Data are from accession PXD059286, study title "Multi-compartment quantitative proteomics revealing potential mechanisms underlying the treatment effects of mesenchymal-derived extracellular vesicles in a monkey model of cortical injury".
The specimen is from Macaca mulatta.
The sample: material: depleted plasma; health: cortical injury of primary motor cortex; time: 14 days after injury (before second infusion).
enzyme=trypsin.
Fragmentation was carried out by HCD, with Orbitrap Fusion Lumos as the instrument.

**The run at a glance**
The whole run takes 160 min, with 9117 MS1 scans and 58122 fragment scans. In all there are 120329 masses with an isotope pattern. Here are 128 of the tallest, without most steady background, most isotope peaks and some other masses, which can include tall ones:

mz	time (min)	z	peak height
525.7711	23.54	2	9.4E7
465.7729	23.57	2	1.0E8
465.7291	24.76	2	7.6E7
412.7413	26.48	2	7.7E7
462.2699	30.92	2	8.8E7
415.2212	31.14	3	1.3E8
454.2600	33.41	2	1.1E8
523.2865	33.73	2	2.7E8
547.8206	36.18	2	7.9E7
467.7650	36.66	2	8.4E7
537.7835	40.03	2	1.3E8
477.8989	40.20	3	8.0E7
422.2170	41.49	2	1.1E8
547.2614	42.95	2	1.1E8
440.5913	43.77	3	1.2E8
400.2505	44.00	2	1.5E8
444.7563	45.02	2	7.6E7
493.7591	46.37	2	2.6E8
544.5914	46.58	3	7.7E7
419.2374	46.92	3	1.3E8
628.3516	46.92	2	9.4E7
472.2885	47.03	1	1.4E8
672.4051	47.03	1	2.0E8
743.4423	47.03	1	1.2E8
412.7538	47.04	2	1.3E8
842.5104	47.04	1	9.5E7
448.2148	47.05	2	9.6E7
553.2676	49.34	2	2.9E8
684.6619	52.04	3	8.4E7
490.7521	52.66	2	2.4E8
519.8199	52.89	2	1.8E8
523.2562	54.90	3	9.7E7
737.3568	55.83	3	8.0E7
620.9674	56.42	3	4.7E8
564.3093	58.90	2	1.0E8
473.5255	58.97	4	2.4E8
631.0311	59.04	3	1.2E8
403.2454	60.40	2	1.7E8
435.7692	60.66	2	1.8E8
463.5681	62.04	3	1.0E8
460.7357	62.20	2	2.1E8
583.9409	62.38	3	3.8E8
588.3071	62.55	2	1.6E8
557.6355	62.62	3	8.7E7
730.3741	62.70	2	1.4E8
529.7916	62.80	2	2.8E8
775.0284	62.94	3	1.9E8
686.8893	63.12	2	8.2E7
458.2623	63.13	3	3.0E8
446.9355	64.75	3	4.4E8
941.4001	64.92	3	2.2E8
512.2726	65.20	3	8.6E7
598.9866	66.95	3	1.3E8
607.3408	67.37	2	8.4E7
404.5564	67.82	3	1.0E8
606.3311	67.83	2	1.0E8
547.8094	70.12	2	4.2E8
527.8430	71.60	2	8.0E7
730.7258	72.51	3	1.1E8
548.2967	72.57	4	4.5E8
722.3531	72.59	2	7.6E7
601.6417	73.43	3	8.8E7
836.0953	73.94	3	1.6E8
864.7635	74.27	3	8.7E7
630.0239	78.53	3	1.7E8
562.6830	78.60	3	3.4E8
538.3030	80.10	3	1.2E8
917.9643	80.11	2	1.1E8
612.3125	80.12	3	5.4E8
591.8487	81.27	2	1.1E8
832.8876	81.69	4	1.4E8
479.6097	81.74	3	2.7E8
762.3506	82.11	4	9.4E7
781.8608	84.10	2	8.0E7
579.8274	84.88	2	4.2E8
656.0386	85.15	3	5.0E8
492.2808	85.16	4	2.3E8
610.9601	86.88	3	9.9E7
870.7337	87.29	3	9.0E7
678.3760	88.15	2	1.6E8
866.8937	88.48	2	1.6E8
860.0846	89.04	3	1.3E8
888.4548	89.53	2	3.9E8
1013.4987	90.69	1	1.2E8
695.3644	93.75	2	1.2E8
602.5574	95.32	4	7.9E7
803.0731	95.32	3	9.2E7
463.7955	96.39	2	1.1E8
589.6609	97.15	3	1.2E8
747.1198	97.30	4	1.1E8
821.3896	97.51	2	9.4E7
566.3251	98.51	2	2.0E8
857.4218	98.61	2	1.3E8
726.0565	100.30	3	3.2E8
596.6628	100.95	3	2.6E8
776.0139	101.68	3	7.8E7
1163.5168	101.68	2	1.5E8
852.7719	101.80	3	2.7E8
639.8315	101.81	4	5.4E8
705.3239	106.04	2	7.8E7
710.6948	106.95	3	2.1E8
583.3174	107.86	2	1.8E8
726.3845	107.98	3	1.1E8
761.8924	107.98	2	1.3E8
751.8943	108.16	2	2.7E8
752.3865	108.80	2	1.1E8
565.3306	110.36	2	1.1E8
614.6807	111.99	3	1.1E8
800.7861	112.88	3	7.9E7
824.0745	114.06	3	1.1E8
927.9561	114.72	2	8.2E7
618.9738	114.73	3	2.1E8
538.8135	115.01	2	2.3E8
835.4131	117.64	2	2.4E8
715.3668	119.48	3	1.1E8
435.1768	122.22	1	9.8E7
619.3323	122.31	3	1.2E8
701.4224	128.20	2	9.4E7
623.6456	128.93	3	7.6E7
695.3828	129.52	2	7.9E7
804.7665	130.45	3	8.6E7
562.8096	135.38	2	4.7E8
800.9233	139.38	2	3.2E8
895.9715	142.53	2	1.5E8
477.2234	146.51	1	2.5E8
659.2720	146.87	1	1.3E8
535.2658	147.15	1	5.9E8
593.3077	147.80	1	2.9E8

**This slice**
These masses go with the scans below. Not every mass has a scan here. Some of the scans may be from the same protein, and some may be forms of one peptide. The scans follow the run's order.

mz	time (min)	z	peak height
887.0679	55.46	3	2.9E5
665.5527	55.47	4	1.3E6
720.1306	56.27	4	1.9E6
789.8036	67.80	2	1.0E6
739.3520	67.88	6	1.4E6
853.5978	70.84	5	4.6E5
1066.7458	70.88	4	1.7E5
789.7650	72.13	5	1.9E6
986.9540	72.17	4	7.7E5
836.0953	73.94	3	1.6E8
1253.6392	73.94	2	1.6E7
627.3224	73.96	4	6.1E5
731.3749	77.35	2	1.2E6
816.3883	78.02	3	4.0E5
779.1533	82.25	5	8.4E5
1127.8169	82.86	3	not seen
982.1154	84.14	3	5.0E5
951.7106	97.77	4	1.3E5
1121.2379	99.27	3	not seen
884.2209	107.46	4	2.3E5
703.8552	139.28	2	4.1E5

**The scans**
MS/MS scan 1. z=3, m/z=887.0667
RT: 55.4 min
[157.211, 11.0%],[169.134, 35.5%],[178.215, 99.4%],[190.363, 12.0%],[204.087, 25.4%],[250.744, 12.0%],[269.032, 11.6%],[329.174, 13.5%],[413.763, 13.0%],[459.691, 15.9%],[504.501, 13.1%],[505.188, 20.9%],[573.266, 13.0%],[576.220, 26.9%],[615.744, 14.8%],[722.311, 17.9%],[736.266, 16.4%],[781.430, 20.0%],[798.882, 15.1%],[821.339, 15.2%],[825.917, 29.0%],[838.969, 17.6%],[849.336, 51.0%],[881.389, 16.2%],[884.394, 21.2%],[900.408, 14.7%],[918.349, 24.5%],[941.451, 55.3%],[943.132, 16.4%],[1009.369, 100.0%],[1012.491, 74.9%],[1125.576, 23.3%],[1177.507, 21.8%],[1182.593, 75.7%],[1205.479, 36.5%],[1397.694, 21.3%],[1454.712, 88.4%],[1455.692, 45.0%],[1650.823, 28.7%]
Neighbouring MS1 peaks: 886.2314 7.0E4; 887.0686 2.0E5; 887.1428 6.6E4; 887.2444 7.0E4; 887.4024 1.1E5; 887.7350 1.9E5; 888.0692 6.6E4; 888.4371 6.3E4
Fragment assignments: 781.43 (y6), 941.45 (y7), 1012.49 (y8), 1125.58 (y9), 1182.59 (y10), 1397.69 (y12), 1454.71 (y13), 1650.82 (y15), 825.92 (y15^2), 576.22 (b5), 849.34 (b7), 1009.37 (b8), 505.19 (b8^2), 1205.48 (b10), 821.34 (a7), 881.39 (precursor-17^3)
Call: GSRC(cam)DC(cam)IC(cam)PVGSQGLAC(cam)EVSYRK (prob. 0.90)

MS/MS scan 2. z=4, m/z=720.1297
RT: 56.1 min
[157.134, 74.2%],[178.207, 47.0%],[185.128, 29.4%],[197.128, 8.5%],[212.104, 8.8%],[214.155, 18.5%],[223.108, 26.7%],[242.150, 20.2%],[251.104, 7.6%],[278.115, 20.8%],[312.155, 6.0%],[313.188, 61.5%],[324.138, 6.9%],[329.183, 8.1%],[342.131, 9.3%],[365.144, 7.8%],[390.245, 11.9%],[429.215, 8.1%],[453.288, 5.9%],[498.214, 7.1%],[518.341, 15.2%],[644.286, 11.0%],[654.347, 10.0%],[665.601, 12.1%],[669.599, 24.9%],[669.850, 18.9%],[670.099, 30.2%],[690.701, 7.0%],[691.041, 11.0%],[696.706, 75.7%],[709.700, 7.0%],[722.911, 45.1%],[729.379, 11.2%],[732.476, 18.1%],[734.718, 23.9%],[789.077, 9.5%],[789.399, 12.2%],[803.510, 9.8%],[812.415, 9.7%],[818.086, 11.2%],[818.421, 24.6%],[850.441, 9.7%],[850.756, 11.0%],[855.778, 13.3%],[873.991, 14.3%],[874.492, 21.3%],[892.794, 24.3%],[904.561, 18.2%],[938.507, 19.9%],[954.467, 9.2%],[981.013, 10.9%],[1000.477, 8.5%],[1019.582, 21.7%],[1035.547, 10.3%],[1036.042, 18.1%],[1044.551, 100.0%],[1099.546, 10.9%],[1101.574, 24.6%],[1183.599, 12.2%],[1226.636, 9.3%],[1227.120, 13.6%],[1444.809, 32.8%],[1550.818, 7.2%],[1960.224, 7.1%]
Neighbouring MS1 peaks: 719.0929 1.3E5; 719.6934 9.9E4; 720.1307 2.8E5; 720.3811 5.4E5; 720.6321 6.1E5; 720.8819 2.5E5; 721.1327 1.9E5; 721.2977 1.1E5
Fragment assignments: 390.25 (y3), 518.34 (y4), 732.48 (y6), 803.51 (y7), 904.56 (y8), 1019.58 (y9), 1444.81 (y13), 722.91 (y13^2), 873.99 (y16^2), 938.51 (y17^2), 1044.55 (y19^2), 696.71 (y19^3), 1101.57 (y20^2), 734.72 (y20^3), 789.08 (y21^3), 1226.64 (y22^2), 818.09 (y22^3), 855.78 (y23^3), 185.13 (b2), 313.19 (b3), 1035.55 (y19-18^2), 1036.04 (y19-17^2), 157.13 (a2), 212.10 (int. NP), 214.16 (int. IQ-28), 223.11 (int. SY-28), 242.15 (int. IQ), 251.10 (int. SY), 278.12 (int. YN), 329.18 (int. QLS), 342.13 (int. PDE), 365.14 (int. SYN), 644.29 (int. PDESSK), 818.42 (y22^3+i), 874.49 (y16^2+i)
Call: AIQLSYNPDESSKPNTIDTATLKSRK (prob. 0.99)

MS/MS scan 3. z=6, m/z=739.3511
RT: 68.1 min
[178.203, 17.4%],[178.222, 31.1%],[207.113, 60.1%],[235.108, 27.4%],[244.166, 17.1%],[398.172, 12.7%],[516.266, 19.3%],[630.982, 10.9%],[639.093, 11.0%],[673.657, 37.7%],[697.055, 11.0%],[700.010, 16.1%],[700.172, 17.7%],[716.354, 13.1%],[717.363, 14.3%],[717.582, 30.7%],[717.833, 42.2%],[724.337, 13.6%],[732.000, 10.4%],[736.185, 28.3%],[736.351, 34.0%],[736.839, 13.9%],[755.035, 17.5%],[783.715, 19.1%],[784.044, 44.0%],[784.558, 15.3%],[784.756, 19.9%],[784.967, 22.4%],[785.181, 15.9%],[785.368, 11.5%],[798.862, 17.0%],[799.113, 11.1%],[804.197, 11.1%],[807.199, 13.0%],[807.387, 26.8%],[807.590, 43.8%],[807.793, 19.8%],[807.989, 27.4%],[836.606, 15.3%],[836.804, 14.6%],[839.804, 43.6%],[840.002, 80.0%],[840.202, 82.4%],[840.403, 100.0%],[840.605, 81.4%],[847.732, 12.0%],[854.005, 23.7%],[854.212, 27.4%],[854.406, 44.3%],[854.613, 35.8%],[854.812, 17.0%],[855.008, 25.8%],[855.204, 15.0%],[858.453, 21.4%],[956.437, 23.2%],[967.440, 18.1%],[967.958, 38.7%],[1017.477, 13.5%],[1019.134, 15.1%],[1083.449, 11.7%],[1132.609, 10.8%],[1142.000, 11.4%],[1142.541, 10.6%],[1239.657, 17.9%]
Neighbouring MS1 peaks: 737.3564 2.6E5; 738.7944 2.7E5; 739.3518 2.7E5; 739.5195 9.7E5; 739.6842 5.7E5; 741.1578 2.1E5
Fragment assignments: 516.27 (y12^3), 673.66 (y16^3), 716.35 (y17^3), 783.72 (y19^3), 956.44 (y23^3), 235.11 (b2), 398.17 (b3), 1239.66 (b10), 717.36 (b12^2), 967.44 (b16^2), 1142.00 (b19^2), 207.11 (a2), 736.19 (precursor-17^6), 736.35 (precursor-17^6+i), 784.04 (y19^3+i)
Call: YAYLLRPSQFHGEPC(cam)NFSDKEVEDC(cam)VTNRPC(cam)RTQVR as its M+2 isotope (prob. 0.55) / YAYLLRPSQFHGEPC(cam)N(deam)FSDKEVEDC(cam)VTNRPC(cam)RTQVR as its M+1 isotope (prob. 0.15) / YAYLLRPSQFHGEPC(cam)NFSDKEVEDC(cam)VTN(deam)RPC(cam)RTQVR as its M+1 isotope (prob. 0.05)
The 1 Da shift has two readings: isotope or deamidation.

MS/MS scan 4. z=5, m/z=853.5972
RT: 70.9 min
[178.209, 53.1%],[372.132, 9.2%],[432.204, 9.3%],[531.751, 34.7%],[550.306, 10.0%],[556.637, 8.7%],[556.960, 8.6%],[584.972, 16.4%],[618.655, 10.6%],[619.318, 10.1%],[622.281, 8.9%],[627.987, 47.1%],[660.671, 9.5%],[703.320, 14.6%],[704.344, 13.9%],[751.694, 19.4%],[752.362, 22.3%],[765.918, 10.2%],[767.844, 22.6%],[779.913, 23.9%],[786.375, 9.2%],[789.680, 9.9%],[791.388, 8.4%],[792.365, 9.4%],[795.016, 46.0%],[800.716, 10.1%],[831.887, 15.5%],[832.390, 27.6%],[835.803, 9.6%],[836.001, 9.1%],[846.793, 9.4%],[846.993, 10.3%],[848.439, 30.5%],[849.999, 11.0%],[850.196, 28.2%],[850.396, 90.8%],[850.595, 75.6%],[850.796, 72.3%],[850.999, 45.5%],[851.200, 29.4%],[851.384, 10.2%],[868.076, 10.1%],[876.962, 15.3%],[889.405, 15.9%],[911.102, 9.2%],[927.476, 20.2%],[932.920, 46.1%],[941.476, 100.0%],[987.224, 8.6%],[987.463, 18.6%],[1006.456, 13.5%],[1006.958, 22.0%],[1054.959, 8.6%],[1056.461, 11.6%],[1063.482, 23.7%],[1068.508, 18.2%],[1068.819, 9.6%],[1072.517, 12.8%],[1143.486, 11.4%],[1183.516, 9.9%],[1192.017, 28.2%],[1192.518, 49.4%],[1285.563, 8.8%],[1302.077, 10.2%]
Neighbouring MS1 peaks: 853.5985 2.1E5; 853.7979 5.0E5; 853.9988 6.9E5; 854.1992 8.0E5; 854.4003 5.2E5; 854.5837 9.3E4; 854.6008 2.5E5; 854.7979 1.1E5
Fragment assignments: 432.20 (y3), 531.75 (y8^2), 703.32 (y11^2), 767.84 (y12^2), 831.89 (y13^2), 889.41 (y14^2), 932.92 (y15^2), 622.28 (y15^3), 1006.46 (y16^2), 1063.48 (y17^2), 1143.49 (y18^2), 1192.02 (y19^2), 795.02 (y19^3), 550.31 (b8^2), 779.91 (b12^2), 848.44 (b13^2), 876.96 (b14^2), 584.97 (b14^3), 941.48 (b15^2), 627.99 (b15^3), 751.69 (b18^3), 800.72 (b19^3), 868.08 (b21^3), 786.38 (y6-17), 1054.96 (y17-17^2), 1183.52 (y19-17^2), 850.00 (precursor-18^5), 850.20 (precursor-17^5), 372.13 (int. PC(cam)N), 832.39 (y13^2+i), 850.40 (precursor-17^5+i), 850.60 (precursor-17^5+2i), 850.80 (precursor-17^5+3i), 1006.96 (y16^2+i), 1192.52 (y19^2+i)
Call: YRYAYLLRPSQFHGEPC(cam)NFSDKEVEDC(cam)VTNRPC(cam)R (prob. 0.90)

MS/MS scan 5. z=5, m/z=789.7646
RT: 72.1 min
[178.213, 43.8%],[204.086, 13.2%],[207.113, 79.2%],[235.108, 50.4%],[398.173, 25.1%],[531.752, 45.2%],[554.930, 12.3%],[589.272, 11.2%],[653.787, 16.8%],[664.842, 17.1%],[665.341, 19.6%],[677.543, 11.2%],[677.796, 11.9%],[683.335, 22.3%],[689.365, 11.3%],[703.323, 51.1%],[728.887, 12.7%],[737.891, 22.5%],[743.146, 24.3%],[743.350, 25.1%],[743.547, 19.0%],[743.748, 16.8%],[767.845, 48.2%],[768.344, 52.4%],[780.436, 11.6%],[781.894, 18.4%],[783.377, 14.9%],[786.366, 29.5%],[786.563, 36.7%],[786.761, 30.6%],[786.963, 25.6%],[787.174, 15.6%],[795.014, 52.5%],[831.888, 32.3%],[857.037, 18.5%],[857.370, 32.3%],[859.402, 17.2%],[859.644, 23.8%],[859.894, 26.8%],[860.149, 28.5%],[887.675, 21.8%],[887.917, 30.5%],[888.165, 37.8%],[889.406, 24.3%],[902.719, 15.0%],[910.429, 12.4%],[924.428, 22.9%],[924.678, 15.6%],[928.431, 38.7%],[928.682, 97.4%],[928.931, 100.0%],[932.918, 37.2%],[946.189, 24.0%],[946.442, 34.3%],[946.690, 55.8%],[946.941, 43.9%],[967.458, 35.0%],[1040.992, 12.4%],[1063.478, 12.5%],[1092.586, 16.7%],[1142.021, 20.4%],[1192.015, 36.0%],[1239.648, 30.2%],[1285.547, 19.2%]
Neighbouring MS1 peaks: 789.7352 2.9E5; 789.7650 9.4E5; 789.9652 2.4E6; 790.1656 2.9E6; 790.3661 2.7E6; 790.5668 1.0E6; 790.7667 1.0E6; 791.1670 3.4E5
Against scan 4, the neutral mass is about 319.16 Da lighter. The peaks in common include that scan's y11^2, y12^2, y13^2, y14^2, y15^2, y17^2, y19^2 and y19^3. Shifted by that mass, divided by the ion's charge: that scan's b15^2 to 781.89 (b13^2 here).
Fragment assignments: 531.75 (y8^2), 589.27 (y9^2), 653.79 (y10^2), 703.32 (y11^2), 767.85 (y12^2), 831.89 (y13^2), 554.93 (y13^3), 889.41 (y14^2), 932.92 (y15^2), 1063.48 (y17^2), 1192.02 (y19^2), 795.01 (y19^3), 857.04 (y21^3), 902.72 (y22^3), 235.11 (b2), 398.17 (b3), 780.44 (b6), 1092.59 (b9), 1239.65 (b10), 781.89 (b13^2), 910.43 (b15^2), 967.46 (b16^2), 1040.99 (b17^2), 1142.02 (b19^2), 207.11 (a2), 786.37 (precursor-17^5), 768.34 (y12^2+i), 786.56 (precursor-17^5+i), 786.76 (precursor-17^5+2i), 786.96 (precursor-17^5+3i), 857.37 (y21^3+i)
Call: YAYLLRPSQFHGEPC(cam)NFSDKEVEDC(cam)VTNRPC(cam)R (prob. 0.99)

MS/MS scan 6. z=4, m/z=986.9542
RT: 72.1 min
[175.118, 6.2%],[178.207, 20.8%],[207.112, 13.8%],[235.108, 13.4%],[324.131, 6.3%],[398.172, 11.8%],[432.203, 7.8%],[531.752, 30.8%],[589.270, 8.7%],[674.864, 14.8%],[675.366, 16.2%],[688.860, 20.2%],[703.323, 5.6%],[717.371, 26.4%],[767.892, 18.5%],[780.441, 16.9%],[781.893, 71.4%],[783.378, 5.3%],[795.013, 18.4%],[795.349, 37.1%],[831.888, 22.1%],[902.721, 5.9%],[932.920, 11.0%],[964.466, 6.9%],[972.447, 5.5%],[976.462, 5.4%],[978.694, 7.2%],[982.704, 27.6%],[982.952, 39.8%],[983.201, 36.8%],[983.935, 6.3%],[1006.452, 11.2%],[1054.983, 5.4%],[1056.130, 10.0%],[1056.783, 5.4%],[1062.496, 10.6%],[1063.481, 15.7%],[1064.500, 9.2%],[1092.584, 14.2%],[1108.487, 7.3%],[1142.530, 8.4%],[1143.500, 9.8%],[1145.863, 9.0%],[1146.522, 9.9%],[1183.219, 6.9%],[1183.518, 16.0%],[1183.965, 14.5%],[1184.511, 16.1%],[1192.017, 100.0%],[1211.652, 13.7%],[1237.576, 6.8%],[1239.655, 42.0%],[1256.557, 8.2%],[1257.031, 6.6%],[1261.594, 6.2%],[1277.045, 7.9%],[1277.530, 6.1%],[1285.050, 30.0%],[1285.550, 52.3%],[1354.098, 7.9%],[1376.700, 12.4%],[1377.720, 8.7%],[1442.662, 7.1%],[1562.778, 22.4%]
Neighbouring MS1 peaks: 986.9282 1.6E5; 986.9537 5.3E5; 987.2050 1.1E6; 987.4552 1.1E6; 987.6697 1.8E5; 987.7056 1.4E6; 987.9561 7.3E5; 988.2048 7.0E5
The same neutral mass as scan 5, at another charge and at about the same time. The peaks in common include that scan's y9^2, y11^2, y13^2, y15^2, y17^2, y19^2, y19^3 and y22^3.
Fragment assignments: 175.12 (y1), 432.20 (y3), 1062.50 (y8), 531.75 (y8^2), 589.27 (y9^2), 703.32 (y11^2), 831.89 (y13^2), 932.92 (y15^2), 1006.45 (y16^2), 1063.48 (y17^2), 1143.50 (y18^2), 1192.02 (y19^2), 795.01 (y19^3), 1285.05 (y21^2), 902.72 (y22^3), 1183.22 (y29^3), 1237.58 (y30^3), 235.11 (b2), 398.17 (b3), 780.44 (b6), 1092.58 (b9), 1239.66 (b10), 688.86 (b11^2), 717.37 (b12^2), 1562.78 (b13), 781.89 (b13^2), 1261.59 (b21-18^2), 207.11 (a2), 1211.65 (a10), 982.70 (precursor-17^4), 324.13 (int. HGE), 795.35 (y19^3+i), 982.95 (precursor-17^4+i), 983.20 (precursor-17^4+2i), 1285.55 (y21^2+i)
Call: YAYLLRPSQFHGEPC(cam)NFSDKEVEDC(cam)VTNRPC(cam)R (prob. 0.99)

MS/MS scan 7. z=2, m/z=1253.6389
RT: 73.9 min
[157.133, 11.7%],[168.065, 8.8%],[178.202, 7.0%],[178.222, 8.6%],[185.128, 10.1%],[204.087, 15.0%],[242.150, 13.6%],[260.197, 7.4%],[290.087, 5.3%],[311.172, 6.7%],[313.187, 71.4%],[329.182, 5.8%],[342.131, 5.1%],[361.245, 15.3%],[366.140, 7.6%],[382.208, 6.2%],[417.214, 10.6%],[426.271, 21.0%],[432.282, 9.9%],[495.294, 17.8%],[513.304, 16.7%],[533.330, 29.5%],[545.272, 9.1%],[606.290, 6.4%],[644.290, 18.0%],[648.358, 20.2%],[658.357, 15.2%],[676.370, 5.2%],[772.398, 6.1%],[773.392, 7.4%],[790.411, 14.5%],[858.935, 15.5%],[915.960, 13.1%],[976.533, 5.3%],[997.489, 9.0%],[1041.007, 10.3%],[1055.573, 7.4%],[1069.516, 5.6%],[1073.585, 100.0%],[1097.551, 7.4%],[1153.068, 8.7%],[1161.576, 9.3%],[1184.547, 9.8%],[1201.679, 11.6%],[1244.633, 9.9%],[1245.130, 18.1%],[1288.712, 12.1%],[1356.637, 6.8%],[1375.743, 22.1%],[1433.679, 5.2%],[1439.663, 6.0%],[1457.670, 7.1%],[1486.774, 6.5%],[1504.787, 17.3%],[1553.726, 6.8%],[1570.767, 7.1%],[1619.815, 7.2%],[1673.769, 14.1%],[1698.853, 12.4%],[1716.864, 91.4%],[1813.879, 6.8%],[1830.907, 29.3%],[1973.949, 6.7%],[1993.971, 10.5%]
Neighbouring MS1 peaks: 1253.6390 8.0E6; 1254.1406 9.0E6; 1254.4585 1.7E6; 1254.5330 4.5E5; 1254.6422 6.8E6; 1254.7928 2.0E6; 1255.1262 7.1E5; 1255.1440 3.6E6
Against scan 2, the neutral mass is about 371.23 Da lighter. The peaks in common include scan 2's b2 and b3. Moved by the same mass: that scan's y6 to 361.25 (y3 here), y7 to 432.28 (y4 here), y8 to 533.33 (y5 here), y9 to 648.36 (y6 here), y13 to 1073.59 (y10 here).
Fragment assignments: 260.20 (y2), 361.25 (y3), 432.28 (y4), 533.33 (y5), 648.36 (y6), 976.53 (y9), 1073.59 (y10), 1201.68 (y11), 1288.71 (y12), 1375.74 (y13), 1504.79 (y14), 1619.82 (y15), 1716.86 (y16), 858.94 (y16^2), 1830.91 (y17), 915.96 (y17^2), 1993.97 (y18), 997.49 (y18^2), 1041.01 (y19^2), 1097.55 (y20^2), 1161.58 (y21^2), 185.13 (b2), 313.19 (b3), 426.27 (b4), 513.30 (b5), 676.37 (b6), 790.41 (b7), 1973.95 (b18), 1055.57 (y10-18), 1486.77 (y14-18), 1698.85 (y16-18), 1813.88 (y17-17), 1153.07 (y21-17^2), 495.29 (b5-18), 658.36 (b6-18), 772.40 (b7-18), 157.13 (a2), 1244.63 (precursor-18^2), 1245.13 (precursor-17^2), 242.15 (int. IQ), 311.17 (int. QLS-18), 329.18 (int. QLS), 342.13 (int. PDE), 644.29 (int. PDESSK)
Call: AIQLSYNPDESSKPNTIDTATLK (prob. 0.99)

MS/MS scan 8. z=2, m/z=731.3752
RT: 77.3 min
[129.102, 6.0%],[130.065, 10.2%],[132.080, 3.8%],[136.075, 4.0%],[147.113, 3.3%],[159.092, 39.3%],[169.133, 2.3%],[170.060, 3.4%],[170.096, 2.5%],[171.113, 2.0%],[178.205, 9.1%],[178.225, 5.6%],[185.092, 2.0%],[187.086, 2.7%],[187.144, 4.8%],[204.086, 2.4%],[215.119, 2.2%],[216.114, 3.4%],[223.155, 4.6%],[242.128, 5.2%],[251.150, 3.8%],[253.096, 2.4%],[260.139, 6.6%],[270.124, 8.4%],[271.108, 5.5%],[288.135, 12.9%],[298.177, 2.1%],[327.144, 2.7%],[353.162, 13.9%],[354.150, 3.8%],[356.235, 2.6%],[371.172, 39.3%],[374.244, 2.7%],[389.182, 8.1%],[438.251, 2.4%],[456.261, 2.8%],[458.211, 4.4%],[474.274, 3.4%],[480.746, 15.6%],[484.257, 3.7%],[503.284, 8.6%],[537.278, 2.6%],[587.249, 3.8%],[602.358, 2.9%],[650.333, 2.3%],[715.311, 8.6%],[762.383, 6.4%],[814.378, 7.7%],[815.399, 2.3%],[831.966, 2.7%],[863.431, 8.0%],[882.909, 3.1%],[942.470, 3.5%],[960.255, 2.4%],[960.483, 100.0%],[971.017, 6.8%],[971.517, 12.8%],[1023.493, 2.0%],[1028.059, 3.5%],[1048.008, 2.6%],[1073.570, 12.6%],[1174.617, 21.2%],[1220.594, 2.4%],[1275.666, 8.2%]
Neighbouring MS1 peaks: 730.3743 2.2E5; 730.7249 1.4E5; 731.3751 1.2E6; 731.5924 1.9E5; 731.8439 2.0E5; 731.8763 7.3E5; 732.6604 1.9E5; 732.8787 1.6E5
Fragment assignments: 147.11 (y1), 374.24 (y3), 503.28 (y4), 602.36 (y5), 762.38 (y6), 863.43 (y7), 960.48 (y8), 480.75 (y8^2), 1073.57 (y9), 1174.62 (y10), 1275.67 (y11), 288.14 (b2), 389.18 (b3), 129.10 (y1-18), 942.47 (y8-18), 270.12 (b2-18), 371.17 (b3-18), 484.26 (b4-18), 260.14 (a2), 458.21 (int. PTC(cam)V), 587.25 (int. PTC(cam)VE), 715.31 (int. PTC(cam)VEQ), 159.09 (Imm-W)
Call: WTTLPTC(cam)VEQVK (prob. 0.99)

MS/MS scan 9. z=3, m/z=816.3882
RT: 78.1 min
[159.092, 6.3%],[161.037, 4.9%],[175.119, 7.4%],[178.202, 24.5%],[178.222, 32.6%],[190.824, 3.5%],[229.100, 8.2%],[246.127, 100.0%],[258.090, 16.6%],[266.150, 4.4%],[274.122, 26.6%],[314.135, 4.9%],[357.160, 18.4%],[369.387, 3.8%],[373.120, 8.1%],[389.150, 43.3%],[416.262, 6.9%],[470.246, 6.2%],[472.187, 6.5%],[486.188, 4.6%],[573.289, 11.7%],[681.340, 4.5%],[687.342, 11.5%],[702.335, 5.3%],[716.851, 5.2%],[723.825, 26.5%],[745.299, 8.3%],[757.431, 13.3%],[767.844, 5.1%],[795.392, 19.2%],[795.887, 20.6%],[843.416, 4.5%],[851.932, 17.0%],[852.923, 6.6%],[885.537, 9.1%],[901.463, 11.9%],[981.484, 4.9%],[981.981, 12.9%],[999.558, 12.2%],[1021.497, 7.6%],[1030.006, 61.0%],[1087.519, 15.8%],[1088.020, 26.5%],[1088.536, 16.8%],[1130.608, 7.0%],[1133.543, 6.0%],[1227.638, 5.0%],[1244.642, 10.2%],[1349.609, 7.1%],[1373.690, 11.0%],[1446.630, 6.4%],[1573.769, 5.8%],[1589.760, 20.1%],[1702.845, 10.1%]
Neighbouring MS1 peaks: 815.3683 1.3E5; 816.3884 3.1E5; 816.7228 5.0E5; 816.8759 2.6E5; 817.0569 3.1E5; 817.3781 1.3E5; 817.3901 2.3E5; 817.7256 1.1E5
Fragment assignments: 175.12 (y1), 416.26 (y3), 757.43 (y6), 885.54 (y7), 999.56 (y8), 1130.61 (y9), 1244.64 (y10), 1373.69 (y11), 687.34 (y11^2), 1589.76 (y13), 795.39 (y13^2), 1702.85 (y14), 851.93 (y14^2), 901.46 (y15^2), 981.48 (y16^2), 1030.01 (y17^2), 1087.52 (y18^2), 274.12 (b2), 389.15 (b3), 745.30 (b6), 1227.64 (y10-17), 843.42 (y14-17^2), 1021.50 (y17-17^2), 246.13 (a2), 258.09 (int. PC(cam)), 357.16 (int. PC(cam)V), 373.12 (int. DPC(cam)), 470.25 (int. PC(cam)VI), 472.19 (int. DPC(cam)V), 795.89 (y13^2+i), 1088.02 (y18^2+i)
Call: C(cam)LDPC(cam)VISEENMNKNNIQLR (prob. 0.99)

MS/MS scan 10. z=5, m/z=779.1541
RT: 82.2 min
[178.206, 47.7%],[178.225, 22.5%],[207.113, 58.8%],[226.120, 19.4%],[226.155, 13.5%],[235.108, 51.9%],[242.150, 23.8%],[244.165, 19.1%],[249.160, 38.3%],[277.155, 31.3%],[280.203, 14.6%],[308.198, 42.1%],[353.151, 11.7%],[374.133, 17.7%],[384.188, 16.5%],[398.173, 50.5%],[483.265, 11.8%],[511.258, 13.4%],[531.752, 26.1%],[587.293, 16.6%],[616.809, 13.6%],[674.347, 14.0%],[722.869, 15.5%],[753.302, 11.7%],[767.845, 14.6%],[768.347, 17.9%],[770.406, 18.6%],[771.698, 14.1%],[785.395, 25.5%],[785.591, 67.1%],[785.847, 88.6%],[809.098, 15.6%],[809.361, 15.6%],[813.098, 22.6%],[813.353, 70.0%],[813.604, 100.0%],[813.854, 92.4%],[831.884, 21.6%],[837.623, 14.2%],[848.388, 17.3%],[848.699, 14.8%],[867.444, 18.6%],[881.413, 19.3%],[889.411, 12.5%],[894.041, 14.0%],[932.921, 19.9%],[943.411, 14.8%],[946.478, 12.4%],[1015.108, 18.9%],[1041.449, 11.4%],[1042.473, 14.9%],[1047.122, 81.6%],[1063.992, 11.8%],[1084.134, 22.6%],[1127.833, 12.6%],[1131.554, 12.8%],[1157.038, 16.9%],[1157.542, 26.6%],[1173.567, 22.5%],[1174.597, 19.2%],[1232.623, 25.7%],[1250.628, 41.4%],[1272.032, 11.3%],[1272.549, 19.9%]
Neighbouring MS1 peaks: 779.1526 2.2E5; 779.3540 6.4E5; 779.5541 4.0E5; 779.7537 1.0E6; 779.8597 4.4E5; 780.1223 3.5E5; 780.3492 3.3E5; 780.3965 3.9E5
Fragment assignments: 531.75 (y8^2), 767.85 (y12^2), 831.88 (y13^2), 889.41 (y14^2), 932.92 (y15^2), 1272.03 (y21^2), 1047.12 (y26^3), 235.11 (b2), 398.17 (b3), 511.26 (b4), 785.40 (y6-18), 207.11 (a2), 483.27 (a4), 768.35 (y12^2+i)
Call: YAYLLQPSQFHGEAC(cam)NFSDKEVEDC(cam)VTNRPC(cam)R as its M+1 isotope (prob. 0.90)

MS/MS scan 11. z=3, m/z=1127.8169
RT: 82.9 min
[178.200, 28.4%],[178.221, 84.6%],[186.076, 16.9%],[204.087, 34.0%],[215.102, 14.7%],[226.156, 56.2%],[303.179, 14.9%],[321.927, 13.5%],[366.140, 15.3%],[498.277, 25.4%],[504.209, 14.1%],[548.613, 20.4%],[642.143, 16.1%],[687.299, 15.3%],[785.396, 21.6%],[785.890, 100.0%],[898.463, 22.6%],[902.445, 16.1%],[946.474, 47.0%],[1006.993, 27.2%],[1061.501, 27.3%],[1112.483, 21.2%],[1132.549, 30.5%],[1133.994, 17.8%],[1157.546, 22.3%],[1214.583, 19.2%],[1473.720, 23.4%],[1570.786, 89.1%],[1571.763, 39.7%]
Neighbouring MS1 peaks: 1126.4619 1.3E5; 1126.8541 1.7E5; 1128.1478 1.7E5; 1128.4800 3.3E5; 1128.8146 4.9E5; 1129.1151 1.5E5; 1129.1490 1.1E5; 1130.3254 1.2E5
Fragment assignments: none
Call: not identified

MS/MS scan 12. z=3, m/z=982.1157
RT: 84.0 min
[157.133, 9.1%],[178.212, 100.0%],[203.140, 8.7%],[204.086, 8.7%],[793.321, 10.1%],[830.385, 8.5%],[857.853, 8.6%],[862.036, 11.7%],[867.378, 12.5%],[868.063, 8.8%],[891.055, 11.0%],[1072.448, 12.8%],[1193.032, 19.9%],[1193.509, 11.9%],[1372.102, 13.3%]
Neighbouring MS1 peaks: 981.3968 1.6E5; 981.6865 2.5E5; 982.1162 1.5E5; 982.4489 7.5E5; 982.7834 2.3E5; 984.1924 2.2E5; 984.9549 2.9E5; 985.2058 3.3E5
Fragment assignments: 793.32 (b7), 1072.45 (b18^2), 1193.51 (b20-18^2)
Call: QNDFNSSQGGKDFC(cam)HQHRLFEHQK (prob. 0.35)

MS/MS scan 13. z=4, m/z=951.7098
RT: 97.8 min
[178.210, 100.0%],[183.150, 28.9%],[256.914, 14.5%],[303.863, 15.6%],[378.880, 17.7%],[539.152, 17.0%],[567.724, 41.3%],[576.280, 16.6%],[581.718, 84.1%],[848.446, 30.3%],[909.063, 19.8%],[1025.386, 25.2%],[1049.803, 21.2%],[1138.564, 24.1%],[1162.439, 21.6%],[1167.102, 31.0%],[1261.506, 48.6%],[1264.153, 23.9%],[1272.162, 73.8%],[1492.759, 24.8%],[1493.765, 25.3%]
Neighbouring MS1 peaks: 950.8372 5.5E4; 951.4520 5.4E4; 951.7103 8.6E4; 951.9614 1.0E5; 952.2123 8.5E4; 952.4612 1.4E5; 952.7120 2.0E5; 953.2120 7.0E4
Fragment assignments: 1138.56 (y10), 1492.76 (y13), 1167.10 (y21^2), 1272.16 (y23^2), 848.45 (y23^3), 1025.39 (b8), 1162.44 (b9), 581.72 (b9^2), 1261.51 (b10), 1493.77 (y13+i)
Call: C(pyrocam)SFTKEEC(cam)HVPILEANVDAKPEKESYEVGDVLK (prob. 0.35)

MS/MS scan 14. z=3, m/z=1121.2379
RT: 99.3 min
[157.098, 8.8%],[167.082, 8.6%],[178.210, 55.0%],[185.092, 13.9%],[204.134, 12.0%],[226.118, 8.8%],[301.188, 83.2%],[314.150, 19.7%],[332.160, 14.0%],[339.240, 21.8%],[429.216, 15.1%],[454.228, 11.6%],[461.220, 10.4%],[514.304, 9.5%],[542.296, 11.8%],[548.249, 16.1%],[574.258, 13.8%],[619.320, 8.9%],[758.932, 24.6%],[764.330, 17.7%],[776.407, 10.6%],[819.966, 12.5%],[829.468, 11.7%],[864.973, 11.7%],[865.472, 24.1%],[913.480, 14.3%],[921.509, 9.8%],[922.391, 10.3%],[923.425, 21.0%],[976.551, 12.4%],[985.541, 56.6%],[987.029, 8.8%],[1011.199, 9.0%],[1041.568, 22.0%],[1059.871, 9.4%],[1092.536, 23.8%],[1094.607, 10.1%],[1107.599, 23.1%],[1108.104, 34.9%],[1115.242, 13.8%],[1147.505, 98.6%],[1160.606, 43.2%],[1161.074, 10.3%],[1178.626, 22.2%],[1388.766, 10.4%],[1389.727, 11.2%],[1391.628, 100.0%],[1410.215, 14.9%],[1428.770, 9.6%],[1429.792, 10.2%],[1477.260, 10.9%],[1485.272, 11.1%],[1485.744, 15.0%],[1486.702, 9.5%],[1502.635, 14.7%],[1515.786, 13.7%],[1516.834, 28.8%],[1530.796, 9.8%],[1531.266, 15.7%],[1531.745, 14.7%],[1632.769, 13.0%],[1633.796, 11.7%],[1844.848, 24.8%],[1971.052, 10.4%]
Fragment assignments: none
Call: not identified

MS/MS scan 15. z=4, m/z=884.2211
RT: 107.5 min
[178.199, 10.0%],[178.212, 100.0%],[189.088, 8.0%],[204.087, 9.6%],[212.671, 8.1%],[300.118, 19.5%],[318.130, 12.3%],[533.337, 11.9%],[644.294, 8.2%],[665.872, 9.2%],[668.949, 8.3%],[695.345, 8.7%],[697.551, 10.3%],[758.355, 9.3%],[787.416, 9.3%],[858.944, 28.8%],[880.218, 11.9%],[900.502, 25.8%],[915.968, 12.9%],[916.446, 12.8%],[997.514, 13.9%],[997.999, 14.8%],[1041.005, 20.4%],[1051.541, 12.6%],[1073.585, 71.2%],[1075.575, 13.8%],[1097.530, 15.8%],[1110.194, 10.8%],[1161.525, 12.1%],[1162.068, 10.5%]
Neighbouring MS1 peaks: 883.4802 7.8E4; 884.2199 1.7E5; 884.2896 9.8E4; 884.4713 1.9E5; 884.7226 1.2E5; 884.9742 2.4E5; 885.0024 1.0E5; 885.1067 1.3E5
Compared with scan 7, the neutral mass is about 1027.59 Da heavier. Shared peaks include that scan's y5, y10, y16^2, y17^2, y19^2 and y20^2.
Fragment assignments: 533.34 (y5), 1073.59 (y10), 858.94 (y16^2), 915.97 (y17^2), 1041.01 (y19^2), 1097.53 (y20^2), 189.09 (b2), 318.13 (b3), 787.42 (b7), 900.50 (b8), 300.12 (b3-18)
Call: TSEVKELIKAIQLSYNPDESSKPNTIDTATLK (prob. 0.90)

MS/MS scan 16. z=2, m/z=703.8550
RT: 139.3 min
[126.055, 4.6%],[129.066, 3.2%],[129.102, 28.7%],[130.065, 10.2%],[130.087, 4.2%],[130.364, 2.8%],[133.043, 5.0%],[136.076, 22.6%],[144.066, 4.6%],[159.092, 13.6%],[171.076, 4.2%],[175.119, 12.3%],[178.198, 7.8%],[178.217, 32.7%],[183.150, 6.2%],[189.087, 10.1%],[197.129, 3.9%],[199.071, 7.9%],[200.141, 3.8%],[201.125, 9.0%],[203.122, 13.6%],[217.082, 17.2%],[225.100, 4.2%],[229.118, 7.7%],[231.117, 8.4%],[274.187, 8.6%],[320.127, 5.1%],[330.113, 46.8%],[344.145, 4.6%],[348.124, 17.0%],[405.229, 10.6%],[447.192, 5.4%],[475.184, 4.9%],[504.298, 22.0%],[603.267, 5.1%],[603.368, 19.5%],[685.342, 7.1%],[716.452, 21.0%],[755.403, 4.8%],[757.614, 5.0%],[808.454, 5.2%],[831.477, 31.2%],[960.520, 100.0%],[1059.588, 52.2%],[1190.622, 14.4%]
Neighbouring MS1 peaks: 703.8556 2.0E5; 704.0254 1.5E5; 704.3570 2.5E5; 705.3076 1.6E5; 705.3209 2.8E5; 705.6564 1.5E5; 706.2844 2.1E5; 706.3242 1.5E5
Fragment assignments: 175.12 (y1), 274.19 (y2), 405.23 (y3), 504.30 (y4), 603.37 (y5), 716.45 (y6), 831.48 (y7), 960.52 (y8), 1059.59 (y9), 1190.62 (y10), 217.08 (b2), 348.12 (b3), 447.19 (b4), 199.07 (b2-18), 330.11 (b3-18), 189.09 (a2), 320.13 (a3), 201.13 (int. VE-28), 203.12 (int. MV-28), 229.12 (int. VE), 231.12 (int. MV), 344.15 (int. VED), 475.18 (int. MVED)
Call: DTMVEDLVVMVR (prob. 0.99)

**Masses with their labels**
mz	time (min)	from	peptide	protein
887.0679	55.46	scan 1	GSRC(cam)DC(cam)IC(cam)PVGSQGLAC(cam)EVSYRK	C8B
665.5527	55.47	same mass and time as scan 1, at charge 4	GSRC(cam)DC(cam)IC(cam)PVGSQGLAC(cam)EVSYRK	C8B
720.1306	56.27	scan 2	AIQLSYNPDESSKPNTIDTATLKSRK	FGG
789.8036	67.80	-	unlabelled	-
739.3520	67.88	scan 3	YAYLLRPSQFHGEPC(cam)NFSDKEVEDC(cam)VTNRPC(cam)RTQVR as its M+2 isotope (uncertain)	C8B, if the peptide is right
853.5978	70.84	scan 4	YRYAYLLRPSQFHGEPC(cam)NFSDKEVEDC(cam)VTNRPC(cam)R	C8B
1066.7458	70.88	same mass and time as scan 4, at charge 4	YRYAYLLRPSQFHGEPC(cam)NFSDKEVEDC(cam)VTNRPC(cam)R	C8B
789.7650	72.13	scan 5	YAYLLRPSQFHGEPC(cam)NFSDKEVEDC(cam)VTNRPC(cam)R	C8B
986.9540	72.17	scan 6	YAYLLRPSQFHGEPC(cam)NFSDKEVEDC(cam)VTNRPC(cam)R	C8B
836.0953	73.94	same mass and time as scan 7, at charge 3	AIQLSYNPDESSKPNTIDTATLK	FGG
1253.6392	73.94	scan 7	AIQLSYNPDESSKPNTIDTATLK	FGG
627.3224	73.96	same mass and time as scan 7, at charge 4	AIQLSYNPDESSKPNTIDTATLK	FGG
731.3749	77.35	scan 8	WTTLPTC(cam)VEQVK	CFHR2
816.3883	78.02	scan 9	C(cam)LDPC(cam)VISEENMNKNNIQLR	CFHR2
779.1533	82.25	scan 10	YAYLLQPSQFHGEAC(cam)NFSDKEVEDC(cam)VTNRPC(cam)R as its M+1 isotope	a variant or close relative of C8B
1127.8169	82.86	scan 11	unlabelled	-
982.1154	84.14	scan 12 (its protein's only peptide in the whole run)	QNDFNSSQGGKDFC(cam)HQHRLFEHQK (only a guess)	TRAPPC2B, if the peptide is right (rests on one peptide)
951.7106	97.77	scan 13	C(pyrocam)SFTKEEC(cam)HVPILEANVDAKPEKESYEVGDVLK (only a guess)	CFHR2, if the peptide is right
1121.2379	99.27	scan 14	unlabelled	-
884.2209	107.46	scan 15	TSEVKELIKAIQLSYNPDESSKPNTIDTATLK	FGG
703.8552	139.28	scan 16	DTMVEDLVVMVR	C8B

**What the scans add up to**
- Scans 1, 4, 5, 6, 10 and 16: 5 peptides of Complement component C8 beta chain (C8B, A0A1D5RJJ1) or of its close relatives. Scan 3 may belong here too.
- Scans 2, 7 and 15: 3 peptides of Fibrinogen gamma chain (FGG, F6UZ20). These scans cover residues 80-114 of its 437 residues.
- Scans 8 and 9: 2 peptides of Complement factor H related 5 (CFHR2, F7AIJ9). These scans cover residues 256-267 and 503-522 of its 577 residues. Scan 13 may belong here too.